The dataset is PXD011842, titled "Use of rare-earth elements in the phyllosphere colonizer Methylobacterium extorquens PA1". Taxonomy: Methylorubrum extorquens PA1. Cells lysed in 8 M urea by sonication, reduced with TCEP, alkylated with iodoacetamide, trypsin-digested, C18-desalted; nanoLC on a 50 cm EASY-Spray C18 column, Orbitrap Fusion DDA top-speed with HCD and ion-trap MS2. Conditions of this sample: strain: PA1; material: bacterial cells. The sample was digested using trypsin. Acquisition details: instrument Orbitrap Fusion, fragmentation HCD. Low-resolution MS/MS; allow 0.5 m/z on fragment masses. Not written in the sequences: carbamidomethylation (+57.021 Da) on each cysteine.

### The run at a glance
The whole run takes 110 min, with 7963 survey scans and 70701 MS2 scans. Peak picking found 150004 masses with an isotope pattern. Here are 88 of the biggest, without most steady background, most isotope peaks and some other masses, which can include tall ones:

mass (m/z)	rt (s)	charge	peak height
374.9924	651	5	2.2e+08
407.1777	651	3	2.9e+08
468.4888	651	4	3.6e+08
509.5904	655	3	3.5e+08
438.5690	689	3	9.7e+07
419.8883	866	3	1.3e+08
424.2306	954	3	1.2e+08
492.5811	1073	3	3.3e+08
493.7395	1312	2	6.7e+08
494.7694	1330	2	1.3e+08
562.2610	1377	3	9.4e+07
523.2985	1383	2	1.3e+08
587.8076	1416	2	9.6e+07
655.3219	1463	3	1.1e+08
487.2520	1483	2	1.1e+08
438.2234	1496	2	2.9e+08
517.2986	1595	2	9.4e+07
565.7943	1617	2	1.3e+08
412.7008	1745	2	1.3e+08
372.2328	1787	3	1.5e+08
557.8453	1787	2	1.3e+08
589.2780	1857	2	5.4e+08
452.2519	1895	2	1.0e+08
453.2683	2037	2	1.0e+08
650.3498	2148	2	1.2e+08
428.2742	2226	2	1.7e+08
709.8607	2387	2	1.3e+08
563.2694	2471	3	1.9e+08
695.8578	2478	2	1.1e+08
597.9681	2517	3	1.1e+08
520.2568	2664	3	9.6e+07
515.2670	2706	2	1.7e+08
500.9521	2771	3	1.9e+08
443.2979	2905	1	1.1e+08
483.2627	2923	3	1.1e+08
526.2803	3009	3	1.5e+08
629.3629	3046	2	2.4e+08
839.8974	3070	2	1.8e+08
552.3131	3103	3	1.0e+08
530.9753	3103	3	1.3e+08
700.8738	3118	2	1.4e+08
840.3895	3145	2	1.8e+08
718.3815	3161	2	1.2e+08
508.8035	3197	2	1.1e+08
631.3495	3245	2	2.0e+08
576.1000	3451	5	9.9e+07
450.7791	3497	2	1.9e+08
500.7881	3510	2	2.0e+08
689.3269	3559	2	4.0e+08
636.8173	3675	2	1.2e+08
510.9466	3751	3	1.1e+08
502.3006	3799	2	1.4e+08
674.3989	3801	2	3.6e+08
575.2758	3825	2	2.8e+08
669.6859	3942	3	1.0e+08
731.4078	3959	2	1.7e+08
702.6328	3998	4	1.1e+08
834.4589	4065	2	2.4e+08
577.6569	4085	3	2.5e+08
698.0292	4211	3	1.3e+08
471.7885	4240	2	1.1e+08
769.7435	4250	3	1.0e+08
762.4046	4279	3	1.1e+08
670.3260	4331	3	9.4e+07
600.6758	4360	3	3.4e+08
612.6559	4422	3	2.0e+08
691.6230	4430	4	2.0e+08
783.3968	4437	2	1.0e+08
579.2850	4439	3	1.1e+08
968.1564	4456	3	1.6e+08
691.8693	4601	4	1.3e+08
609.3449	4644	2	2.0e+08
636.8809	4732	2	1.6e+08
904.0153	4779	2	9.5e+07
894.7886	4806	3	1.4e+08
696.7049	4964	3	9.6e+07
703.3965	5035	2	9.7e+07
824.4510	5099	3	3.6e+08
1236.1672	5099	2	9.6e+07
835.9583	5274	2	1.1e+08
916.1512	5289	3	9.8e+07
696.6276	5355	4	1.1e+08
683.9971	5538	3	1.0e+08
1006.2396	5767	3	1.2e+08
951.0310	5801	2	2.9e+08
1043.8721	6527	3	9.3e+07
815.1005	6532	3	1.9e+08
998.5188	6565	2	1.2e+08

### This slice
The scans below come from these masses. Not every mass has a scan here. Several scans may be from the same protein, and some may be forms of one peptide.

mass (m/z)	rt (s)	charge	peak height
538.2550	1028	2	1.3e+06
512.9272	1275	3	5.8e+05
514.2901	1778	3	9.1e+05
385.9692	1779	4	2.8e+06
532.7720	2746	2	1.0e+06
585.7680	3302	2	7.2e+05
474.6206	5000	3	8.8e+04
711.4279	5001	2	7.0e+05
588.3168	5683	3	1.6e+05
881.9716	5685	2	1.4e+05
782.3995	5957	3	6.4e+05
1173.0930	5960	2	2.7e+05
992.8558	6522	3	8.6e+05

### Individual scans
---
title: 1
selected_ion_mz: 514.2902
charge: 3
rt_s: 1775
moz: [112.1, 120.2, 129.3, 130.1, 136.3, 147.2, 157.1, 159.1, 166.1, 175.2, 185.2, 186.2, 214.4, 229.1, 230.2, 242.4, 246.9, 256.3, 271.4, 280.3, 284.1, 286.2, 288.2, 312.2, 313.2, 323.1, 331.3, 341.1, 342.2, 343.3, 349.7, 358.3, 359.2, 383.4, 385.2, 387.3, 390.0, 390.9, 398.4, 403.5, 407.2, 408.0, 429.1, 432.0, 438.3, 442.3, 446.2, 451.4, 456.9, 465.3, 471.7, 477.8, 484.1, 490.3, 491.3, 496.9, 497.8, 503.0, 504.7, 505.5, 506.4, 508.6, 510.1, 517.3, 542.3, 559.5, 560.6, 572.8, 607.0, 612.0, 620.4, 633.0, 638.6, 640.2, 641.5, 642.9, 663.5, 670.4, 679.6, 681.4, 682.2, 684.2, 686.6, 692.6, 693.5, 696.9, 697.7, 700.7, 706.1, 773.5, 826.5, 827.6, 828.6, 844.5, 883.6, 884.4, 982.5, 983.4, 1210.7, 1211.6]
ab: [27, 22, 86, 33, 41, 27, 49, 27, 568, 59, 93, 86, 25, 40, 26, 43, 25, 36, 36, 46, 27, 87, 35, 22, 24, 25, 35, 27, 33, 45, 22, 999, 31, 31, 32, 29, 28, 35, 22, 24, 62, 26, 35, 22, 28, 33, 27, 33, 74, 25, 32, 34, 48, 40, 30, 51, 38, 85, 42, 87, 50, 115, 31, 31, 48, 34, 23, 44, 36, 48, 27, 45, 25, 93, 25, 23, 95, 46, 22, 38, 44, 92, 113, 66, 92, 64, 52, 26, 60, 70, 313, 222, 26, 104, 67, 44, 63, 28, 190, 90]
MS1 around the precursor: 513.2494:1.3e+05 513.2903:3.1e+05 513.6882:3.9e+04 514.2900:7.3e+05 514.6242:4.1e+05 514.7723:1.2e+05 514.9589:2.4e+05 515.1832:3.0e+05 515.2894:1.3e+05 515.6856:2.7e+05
Peptide matches: {"IQRLEADGVIDRR": "99%"}
Protein: Transcriptional regulator (BK022_20520, A0A1S1P245, Methylorubrum extorquens)
Assigned peaks:
166.1: y2++
175.2: y1
313.2: y2-H2O
331.3: y2
358.3: y6++
446.2: y3
451.4: y8++
508.6: precursor-H2O+++
542.3: y4-NH3
640.2: b5
684.2: b12++
693.5: b6-H2O
826.5: b7
982.5: b9
983.4: b9 M+1
1210.7: b11
1211.6: b11 M+1

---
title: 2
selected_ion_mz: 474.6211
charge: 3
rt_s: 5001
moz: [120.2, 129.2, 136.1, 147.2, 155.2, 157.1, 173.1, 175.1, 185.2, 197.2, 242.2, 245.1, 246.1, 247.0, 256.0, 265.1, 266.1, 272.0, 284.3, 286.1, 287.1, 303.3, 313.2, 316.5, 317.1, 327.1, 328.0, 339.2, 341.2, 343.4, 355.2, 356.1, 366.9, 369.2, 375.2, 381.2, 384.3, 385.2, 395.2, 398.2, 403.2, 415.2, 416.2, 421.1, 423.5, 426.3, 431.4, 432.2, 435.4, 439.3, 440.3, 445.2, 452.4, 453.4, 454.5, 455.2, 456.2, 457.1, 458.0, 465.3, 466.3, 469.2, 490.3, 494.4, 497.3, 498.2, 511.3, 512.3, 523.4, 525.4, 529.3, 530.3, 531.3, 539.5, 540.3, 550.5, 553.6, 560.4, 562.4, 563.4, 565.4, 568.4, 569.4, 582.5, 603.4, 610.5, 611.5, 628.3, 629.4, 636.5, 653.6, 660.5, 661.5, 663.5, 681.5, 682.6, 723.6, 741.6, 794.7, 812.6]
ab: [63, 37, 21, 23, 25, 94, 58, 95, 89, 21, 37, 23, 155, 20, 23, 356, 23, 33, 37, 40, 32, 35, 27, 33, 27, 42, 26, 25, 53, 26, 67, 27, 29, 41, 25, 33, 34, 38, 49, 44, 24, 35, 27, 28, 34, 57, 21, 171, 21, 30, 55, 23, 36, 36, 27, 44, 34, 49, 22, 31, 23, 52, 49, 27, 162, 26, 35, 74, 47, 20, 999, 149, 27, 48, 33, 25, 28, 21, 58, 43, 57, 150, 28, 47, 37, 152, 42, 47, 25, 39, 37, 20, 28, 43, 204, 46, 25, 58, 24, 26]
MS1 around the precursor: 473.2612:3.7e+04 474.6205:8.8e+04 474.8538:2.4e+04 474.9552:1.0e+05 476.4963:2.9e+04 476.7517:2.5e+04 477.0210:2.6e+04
Peptide matches: {"LAGLAALALVPGEAR": "99%"}
Protein: Aminopeptidase N (Mchl_0476, B7L0D4, Methylorubrum extorquens)
Assigned peaks:
157.1: a2 or y1-H2O
175.1: y1
185.2: b2
242.2: b3
246.1: y2
265.1: y5++
355.2: b4
375.2: y3
426.3: b5
432.2: y4
497.3: b6
498.2: b6 M+1
529.3: y5
530.3: y5 M+1
610.5: b7 or y13-H2O++
628.3: y6
629.4: y6 M+1
681.5: b8
682.6: b8 M+1
812.6: y8

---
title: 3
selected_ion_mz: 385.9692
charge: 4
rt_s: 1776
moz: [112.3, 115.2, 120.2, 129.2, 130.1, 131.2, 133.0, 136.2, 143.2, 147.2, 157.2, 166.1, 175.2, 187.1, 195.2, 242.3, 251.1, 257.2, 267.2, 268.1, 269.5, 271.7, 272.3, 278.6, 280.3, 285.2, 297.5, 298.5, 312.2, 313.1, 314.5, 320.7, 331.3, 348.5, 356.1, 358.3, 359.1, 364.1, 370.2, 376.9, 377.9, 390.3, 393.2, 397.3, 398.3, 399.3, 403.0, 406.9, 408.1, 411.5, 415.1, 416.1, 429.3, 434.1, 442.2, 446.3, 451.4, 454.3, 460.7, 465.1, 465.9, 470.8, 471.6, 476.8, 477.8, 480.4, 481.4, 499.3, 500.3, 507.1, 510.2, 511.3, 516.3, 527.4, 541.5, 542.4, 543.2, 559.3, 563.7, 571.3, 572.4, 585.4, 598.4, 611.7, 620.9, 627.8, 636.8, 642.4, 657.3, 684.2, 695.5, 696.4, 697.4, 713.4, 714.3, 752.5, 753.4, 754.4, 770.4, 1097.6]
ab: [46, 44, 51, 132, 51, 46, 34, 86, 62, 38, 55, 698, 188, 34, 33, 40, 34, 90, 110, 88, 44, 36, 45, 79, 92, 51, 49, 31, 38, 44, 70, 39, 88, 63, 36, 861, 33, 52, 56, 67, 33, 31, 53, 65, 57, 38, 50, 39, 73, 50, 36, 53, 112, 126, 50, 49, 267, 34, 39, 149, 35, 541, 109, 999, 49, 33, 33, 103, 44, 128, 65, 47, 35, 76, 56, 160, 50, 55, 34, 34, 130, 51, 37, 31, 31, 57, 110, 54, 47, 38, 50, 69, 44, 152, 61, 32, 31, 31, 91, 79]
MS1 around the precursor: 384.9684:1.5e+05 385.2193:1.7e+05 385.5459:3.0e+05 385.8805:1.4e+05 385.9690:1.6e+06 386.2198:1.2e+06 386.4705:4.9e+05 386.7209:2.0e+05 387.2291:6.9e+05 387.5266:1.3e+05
The same neutral mass as scan 1, in a different charge state and at about the same time. The peaks in common include that scan's y1, y2, y2++, y3, y6++ and y8++.
Peptide matches: {"IQRLEADGVIDRR": "99%"}
Protein: Transcriptional regulator (BK022_20520, A0A1S1P245, Methylorubrum extorquens)
Assigned peaks:
166.1: y2++
175.2: y1
242.3: b2
280.3: y4++
331.3: y2
358.3: y6++
370.2: a3
429.3: y3-NH3
434.1: y11+++
446.3: y3
451.4: y8++
470.8: y12-H2O+++
476.8: y12+++
542.4: y4-NH3
559.3: y4
572.4: y10++

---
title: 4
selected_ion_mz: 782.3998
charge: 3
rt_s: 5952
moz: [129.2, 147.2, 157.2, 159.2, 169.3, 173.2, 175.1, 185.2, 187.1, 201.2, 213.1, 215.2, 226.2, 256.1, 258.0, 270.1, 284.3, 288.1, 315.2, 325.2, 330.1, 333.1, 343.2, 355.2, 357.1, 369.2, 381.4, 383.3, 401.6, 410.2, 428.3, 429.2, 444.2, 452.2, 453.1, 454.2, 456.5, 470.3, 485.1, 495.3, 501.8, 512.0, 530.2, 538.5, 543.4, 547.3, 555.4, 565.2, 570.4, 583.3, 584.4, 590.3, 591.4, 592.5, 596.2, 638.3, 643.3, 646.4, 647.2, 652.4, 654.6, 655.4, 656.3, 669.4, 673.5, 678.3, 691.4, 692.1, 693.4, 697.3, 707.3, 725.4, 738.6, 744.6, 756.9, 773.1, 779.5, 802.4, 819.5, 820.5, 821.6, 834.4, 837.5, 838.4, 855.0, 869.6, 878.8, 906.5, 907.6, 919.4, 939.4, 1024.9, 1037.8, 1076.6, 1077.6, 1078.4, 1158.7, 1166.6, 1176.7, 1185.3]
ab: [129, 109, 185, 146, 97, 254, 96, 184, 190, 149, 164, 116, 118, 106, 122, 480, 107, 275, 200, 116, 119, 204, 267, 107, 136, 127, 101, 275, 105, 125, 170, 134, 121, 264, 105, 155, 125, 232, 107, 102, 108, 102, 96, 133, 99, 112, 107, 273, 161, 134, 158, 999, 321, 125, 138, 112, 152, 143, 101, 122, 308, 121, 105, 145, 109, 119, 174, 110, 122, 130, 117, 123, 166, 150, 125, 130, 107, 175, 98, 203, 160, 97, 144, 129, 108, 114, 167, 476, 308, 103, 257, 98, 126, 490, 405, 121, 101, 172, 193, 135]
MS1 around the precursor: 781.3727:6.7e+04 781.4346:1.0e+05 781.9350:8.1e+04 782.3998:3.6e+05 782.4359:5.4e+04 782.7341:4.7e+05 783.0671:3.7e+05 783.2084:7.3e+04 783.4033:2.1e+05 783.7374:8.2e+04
Peptide matches: {"DATLSIAAIGEQVGLSQTPCWK": "99%"}
Protein: Transcriptional regulator (BK022_20520, A0A1S1P245, Methylorubrum extorquens)
Assigned peaks:
147.2: y1
187.1: b2
270.1: b3-H2O
288.1: b3
583.3: b6-H2O
590.3: y4
591.4: y4 M+1
652.4: y11++
691.4: y5
725.4: b8-H2O
802.4: y6-NH3 or y14++
819.5: y6
837.5: y15++
906.5: y7
907.6: y7 M+1
1076.6: y9
1077.6: y9 M+1

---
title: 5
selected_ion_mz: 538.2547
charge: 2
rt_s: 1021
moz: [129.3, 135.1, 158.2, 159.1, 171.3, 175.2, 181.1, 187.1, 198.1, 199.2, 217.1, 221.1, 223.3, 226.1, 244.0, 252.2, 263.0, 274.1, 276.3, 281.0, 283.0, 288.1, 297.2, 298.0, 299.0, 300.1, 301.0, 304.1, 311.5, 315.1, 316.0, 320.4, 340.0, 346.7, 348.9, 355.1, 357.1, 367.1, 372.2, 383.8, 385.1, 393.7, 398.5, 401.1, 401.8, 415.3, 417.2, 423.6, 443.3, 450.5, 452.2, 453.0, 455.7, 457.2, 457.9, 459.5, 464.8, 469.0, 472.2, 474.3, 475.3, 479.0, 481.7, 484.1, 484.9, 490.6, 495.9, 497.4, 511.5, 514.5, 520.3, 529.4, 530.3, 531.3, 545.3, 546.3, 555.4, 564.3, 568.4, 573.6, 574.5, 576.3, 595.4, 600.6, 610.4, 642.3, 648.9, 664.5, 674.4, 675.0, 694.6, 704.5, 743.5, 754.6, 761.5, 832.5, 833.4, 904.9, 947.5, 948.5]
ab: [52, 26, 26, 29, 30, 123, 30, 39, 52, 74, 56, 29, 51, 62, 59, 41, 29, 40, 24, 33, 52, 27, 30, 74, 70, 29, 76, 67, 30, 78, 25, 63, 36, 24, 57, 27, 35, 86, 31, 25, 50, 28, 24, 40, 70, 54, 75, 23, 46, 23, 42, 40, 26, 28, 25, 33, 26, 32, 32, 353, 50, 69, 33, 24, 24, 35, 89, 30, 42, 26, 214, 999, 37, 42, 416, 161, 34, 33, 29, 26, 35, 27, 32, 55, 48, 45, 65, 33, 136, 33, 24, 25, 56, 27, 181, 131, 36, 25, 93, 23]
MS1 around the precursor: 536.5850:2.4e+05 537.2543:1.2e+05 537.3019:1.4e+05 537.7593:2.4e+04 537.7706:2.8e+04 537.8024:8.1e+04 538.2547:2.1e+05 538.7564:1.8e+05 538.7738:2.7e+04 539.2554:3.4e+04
Peptide matches: {"QDASEAGIER": "99%"}
Protein: Methylthioribose-1-phosphate isomerase (mtnA, B7KZ66, Methylorubrum extorquens)
Assigned peaks:
175.2: y1
226.1: b2-H2O
297.2: b3-H2O
298.0: b3-NH3
304.1: y2
315.1: b3
385.1: b4-NH3
417.2: y3
474.3: y4
475.3: y4 M+1
529.4: precursor-H2O++
531.3: b5
545.3: y5
546.3: y5 M+1
674.4: y6
761.5: y7
832.5: y8
833.4: y8 M+1
947.5: y9
948.5: y9 M+1

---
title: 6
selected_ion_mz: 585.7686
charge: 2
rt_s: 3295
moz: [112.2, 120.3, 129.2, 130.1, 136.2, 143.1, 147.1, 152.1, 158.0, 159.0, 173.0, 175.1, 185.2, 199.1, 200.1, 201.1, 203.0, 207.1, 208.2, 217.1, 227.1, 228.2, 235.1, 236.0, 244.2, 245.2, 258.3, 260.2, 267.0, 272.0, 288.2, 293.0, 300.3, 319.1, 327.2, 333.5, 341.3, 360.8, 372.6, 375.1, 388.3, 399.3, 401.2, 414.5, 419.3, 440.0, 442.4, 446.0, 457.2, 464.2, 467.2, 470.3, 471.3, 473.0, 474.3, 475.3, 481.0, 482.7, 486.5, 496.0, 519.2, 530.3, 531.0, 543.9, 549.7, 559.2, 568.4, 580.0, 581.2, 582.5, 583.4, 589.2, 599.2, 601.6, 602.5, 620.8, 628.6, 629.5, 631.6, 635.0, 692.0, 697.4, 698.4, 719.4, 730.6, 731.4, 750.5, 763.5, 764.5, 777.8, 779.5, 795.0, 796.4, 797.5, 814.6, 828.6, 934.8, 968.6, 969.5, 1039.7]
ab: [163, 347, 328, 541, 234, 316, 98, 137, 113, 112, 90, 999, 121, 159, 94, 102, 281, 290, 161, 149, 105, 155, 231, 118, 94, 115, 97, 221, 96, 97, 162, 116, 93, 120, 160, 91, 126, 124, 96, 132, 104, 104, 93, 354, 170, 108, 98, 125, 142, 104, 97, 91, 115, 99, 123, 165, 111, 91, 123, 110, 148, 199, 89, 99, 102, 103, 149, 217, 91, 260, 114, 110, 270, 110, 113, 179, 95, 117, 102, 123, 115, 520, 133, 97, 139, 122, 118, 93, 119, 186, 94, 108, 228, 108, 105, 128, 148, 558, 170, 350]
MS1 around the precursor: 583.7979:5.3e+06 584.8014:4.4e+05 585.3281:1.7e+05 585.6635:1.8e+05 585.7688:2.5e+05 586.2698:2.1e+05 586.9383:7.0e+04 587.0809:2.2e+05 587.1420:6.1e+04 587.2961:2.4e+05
Peptide matches: {"MAGDVDYMLR": "99%"}
Protein: Transcriptional regulator (BK022_20520, A0A1S1P245, Methylorubrum extorquens)
Assigned peaks:
136.2: immonium Y
175.1: y1 or a2
185.2: b2-H2O
203.0: b2
260.2: b3
288.2: y2
375.1: b4
419.3: y3
474.3: b5
582.5: y4
583.4: y4 M+1
589.2: b6
697.4: y5
698.4: y5 M+1
796.4: y6
797.5: y6 M+1
968.6: y8
969.5: y8 M+1
1039.7: y9

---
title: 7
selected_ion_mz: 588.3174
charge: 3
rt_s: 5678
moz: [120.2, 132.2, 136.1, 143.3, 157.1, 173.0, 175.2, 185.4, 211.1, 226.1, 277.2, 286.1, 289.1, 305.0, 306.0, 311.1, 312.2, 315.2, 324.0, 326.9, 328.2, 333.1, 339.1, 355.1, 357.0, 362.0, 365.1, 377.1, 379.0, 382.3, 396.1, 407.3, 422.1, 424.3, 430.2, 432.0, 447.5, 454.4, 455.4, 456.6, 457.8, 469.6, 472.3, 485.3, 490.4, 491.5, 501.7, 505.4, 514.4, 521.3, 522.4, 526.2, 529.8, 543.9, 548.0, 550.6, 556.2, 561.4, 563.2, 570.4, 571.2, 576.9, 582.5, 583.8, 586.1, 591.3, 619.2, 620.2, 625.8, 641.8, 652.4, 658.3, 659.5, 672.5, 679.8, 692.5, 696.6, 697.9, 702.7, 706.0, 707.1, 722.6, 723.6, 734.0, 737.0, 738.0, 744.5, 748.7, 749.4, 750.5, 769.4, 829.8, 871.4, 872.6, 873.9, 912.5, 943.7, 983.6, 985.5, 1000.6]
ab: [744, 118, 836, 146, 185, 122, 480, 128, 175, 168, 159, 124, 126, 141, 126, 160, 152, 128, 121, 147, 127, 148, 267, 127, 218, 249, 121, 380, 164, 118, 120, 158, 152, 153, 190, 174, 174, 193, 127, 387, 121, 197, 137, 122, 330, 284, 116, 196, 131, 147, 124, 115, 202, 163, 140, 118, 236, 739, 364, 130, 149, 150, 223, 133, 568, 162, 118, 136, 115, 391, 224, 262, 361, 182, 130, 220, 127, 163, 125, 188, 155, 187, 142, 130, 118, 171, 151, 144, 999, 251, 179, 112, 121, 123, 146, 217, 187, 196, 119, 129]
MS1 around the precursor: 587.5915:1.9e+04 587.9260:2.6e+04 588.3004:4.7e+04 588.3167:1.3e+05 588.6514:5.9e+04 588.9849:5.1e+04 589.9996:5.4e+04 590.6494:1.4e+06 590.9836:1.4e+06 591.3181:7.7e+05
Peptide matches: {"GAPLIGVTAAYGMALAMR": "99%"}
Protein: Methylthioribose-1-phosphate isomerase (mtnA, B7KZ66, Methylorubrum extorquens)
Assigned peaks:
136.1: immonium Y
157.1: y1-H2O
175.2: y1
226.1: b3
339.1: b4
377.1: y3
472.3: y4-H2O
490.4: y4
561.4: y5
692.5: y6
749.4: y7
750.5: y7 M+1
912.5: y8

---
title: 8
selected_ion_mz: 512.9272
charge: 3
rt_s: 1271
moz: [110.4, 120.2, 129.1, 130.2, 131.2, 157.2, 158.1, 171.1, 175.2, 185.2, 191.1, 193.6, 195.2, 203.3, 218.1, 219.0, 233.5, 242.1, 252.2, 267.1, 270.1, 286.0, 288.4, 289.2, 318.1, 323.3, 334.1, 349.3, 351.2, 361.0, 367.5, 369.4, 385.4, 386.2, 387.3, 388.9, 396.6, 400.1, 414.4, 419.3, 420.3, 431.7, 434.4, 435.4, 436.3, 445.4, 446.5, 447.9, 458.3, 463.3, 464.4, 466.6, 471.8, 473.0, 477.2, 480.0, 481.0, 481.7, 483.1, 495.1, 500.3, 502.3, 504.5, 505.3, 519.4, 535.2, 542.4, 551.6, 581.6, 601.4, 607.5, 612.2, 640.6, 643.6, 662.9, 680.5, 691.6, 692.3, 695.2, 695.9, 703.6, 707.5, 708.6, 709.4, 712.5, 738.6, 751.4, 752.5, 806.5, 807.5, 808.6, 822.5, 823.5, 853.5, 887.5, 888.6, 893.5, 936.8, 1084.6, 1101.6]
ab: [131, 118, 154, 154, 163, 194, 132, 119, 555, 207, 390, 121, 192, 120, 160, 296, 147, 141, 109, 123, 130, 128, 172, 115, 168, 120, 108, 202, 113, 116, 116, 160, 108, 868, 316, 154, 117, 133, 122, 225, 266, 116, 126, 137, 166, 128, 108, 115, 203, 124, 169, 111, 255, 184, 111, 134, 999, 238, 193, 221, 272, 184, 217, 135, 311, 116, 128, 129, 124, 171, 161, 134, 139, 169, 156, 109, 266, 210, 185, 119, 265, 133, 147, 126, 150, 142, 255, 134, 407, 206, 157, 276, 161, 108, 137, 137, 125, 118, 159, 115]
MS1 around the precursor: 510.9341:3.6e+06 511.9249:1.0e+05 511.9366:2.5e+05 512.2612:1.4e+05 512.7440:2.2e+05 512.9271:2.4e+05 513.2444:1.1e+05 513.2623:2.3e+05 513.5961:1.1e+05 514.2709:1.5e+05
Peptide matches: {"LQGHPAFANTNPNR": "99%"}
Protein: Aminopeptidase N (Mchl_0476, B7L0D4, Methylorubrum extorquens)
Assigned peaks:
120.2: immonium F
175.2: y1
242.1: b2
289.2: y2
386.2: y3
387.3: y3 M+1
436.3: b4
500.3: y4
519.4: b10++
601.4: y5
712.5: y13++
751.4: b7
752.5: b7 M+1
822.5: b8
823.5: b8 M+1
1101.6: y10

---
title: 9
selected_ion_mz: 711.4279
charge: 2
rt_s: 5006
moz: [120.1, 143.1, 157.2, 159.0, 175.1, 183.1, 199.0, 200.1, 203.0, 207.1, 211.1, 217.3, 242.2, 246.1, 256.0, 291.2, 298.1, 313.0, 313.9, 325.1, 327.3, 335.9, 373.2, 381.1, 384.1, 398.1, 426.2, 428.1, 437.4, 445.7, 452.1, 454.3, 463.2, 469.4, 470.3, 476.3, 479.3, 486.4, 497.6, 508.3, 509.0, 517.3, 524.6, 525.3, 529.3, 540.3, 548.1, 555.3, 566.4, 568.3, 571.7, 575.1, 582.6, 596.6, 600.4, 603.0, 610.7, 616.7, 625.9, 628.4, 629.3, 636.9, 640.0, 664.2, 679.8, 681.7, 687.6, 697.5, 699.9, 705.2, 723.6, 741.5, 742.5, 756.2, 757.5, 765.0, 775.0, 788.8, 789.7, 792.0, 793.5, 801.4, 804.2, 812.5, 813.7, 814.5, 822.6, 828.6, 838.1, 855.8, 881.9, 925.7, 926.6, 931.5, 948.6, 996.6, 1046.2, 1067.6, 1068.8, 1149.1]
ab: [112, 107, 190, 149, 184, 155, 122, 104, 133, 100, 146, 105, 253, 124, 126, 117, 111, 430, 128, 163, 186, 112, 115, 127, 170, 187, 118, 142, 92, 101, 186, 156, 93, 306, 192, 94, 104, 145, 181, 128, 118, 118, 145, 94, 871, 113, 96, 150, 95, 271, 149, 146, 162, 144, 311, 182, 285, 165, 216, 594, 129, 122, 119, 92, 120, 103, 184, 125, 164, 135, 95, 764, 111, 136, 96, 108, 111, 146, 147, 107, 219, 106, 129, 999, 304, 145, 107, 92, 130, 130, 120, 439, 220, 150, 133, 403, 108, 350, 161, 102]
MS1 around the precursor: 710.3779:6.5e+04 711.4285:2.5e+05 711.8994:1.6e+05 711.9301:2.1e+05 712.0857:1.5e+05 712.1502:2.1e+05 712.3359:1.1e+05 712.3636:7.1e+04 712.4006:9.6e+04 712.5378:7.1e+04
The same neutral mass as scan 2, in a different charge state and at about the same time. The peaks in common include scan 2's b3, b5, y1, y2, y5, y6 and y8.
Peptide matches: {"LAGLAALALVPGEAR": "99%"}
Protein: Aminopeptidase N (Mchl_0476, B7L0D4, Methylorubrum extorquens)
Assigned peaks:
157.2: a2 or y1-H2O
175.1: y1
242.2: b3
246.1: y2
327.3: a4
426.2: b5
469.4: a6
479.3: b6-H2O
529.3: y5
628.4: y6
629.3: y6 M+1
741.5: y7
742.5: y7 M+1
812.5: y8
925.7: y9
926.6: y9 M+1
996.6: y10
1067.6: y11
1068.8: y11 M+1

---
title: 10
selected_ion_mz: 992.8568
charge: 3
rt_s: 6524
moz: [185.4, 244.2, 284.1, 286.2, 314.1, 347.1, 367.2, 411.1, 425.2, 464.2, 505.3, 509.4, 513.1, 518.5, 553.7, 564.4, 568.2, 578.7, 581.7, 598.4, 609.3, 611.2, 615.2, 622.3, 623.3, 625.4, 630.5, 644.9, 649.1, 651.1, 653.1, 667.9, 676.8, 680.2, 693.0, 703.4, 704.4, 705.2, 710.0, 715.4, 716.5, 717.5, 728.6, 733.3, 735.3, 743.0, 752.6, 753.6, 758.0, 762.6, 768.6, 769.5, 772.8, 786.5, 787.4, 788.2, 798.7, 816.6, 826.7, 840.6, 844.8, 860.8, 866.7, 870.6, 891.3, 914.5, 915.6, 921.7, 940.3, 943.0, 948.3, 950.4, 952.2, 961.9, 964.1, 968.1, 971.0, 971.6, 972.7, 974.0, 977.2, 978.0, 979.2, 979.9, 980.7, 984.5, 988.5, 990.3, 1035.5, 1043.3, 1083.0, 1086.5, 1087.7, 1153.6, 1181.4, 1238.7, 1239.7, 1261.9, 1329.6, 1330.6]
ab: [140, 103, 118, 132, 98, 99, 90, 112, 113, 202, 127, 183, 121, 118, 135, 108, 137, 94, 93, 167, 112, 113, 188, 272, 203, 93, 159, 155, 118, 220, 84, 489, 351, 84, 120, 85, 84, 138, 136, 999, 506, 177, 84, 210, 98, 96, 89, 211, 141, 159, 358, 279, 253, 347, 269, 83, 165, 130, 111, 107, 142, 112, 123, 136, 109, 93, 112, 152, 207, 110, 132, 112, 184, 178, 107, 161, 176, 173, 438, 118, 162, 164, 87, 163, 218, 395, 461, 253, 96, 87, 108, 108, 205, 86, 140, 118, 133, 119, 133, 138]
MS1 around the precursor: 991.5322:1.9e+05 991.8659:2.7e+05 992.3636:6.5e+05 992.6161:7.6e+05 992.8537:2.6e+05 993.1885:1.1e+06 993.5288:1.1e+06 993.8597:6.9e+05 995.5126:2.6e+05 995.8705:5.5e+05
Peptide matches: {"AGAPLVLDGDDLTLLALELDGQAPASDAVR": "90%"}
Protein: Aminopeptidase N (Mchl_0476, B7L0D4, Methylorubrum extorquens)
Assigned peaks:
509.4: b6
622.3: b7
715.4: y7
716.5: y7 M+1
733.3: b15++
768.6: b16++
786.5: y8
914.5: y9
971.6: y10
977.2: y19++
1086.5: y11
1238.7: b13

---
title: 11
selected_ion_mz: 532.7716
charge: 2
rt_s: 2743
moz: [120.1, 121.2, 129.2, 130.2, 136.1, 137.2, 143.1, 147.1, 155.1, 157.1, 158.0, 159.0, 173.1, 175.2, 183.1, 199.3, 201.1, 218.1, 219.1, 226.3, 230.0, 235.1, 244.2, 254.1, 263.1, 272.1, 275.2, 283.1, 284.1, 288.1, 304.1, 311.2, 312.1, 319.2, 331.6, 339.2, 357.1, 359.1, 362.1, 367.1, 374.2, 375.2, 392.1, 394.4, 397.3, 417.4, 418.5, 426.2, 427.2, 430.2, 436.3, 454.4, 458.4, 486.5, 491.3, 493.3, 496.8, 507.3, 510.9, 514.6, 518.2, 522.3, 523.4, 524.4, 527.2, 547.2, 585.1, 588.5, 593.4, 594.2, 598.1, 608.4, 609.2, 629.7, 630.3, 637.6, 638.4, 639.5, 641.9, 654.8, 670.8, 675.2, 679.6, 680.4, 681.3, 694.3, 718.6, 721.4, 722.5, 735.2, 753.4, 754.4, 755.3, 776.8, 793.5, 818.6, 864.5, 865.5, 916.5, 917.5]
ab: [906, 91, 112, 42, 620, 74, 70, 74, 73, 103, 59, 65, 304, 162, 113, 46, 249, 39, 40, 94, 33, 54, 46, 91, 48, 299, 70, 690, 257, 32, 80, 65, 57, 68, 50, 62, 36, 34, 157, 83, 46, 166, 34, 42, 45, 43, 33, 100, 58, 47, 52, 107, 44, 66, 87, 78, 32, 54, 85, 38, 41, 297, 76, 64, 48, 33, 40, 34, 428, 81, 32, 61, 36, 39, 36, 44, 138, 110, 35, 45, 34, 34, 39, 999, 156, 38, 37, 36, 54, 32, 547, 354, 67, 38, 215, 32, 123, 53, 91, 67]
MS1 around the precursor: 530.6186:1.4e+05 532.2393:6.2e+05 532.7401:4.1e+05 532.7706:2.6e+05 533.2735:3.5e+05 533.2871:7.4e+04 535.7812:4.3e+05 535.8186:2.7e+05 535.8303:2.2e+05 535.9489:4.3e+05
Peptide matches: {"EAALSAFAER": "99%"}
Protein: Aminopeptidase N (Mchl_0476, B7L0D4, Methylorubrum extorquens)
Assigned peaks:
120.1: immonium F
157.1: y1-H2O
173.1: a2
175.2: y1
183.1: b2-H2O
201.1: b2
244.2: a3
254.1: b3-H2O
272.1: b3
375.2: y3
522.3: y4
523.4: y4 M+1
593.4: y5
594.2: y5 M+1
680.4: y6
681.3: y6 M+1
793.5: y7
864.5: y8
865.5: y8 M+1

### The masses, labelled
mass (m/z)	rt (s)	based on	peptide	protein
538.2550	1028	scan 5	QDASEAGIER	mtnA
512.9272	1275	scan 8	LQGHPAFANTNPNR	Aminopeptidase N (B7L0D4)
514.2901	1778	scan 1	IQRLEADGVIDRR	Transcriptional regulator (A0A1S1P245)
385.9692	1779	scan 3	IQRLEADGVIDRR	Transcriptional regulator (A0A1S1P245)
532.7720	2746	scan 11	EAALSAFAER	Aminopeptidase N (B7L0D4)
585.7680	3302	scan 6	MAGDVDYMLR	Transcriptional regulator (A0A1S1P245)
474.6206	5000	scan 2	LAGLAALALVPGEAR	Aminopeptidase N (B7L0D4)
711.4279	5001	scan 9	LAGLAALALVPGEAR	Aminopeptidase N (B7L0D4)
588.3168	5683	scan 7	GAPLIGVTAAYGMALAMR	mtnA
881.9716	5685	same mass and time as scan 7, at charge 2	GAPLIGVTAAYGMALAMR	mtnA
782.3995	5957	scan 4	DATLSIAAIGEQVGLSQTPCWK	Transcriptional regulator (A0A1S1P245)
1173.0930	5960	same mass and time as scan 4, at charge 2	DATLSIAAIGEQVGLSQTPCWK	Transcriptional regulator (A0A1S1P245)
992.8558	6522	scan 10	AGAPLVLDGDDLTLLALELDGQAPASDAVR	Aminopeptidase N (B7L0D4)

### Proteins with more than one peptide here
- Scans 1, 3, 4 and 6: 3 peptides of Transcriptional regulator (BK022_20520, A0A1S1P245, Methylorubrum extorquens). These scans cover residues 15-36, 38-50 and 98-107 of its 167 residues.
- Scans 2, 8, 9, 10 and 11: 4 peptides of Aminopeptidase N (Mchl_0476, B7L0D4, Methylorubrum extorquens). These scans cover residues 51-80, 721-745 and 775-788 of its 878 residues.
- Scans 5 and 7: 2 peptides of Methylthioribose-1-phosphate isomerase (mtnA, B7KZ66, Methylorubrum extorquens). These scans cover residues 54-81 of its 365 residues.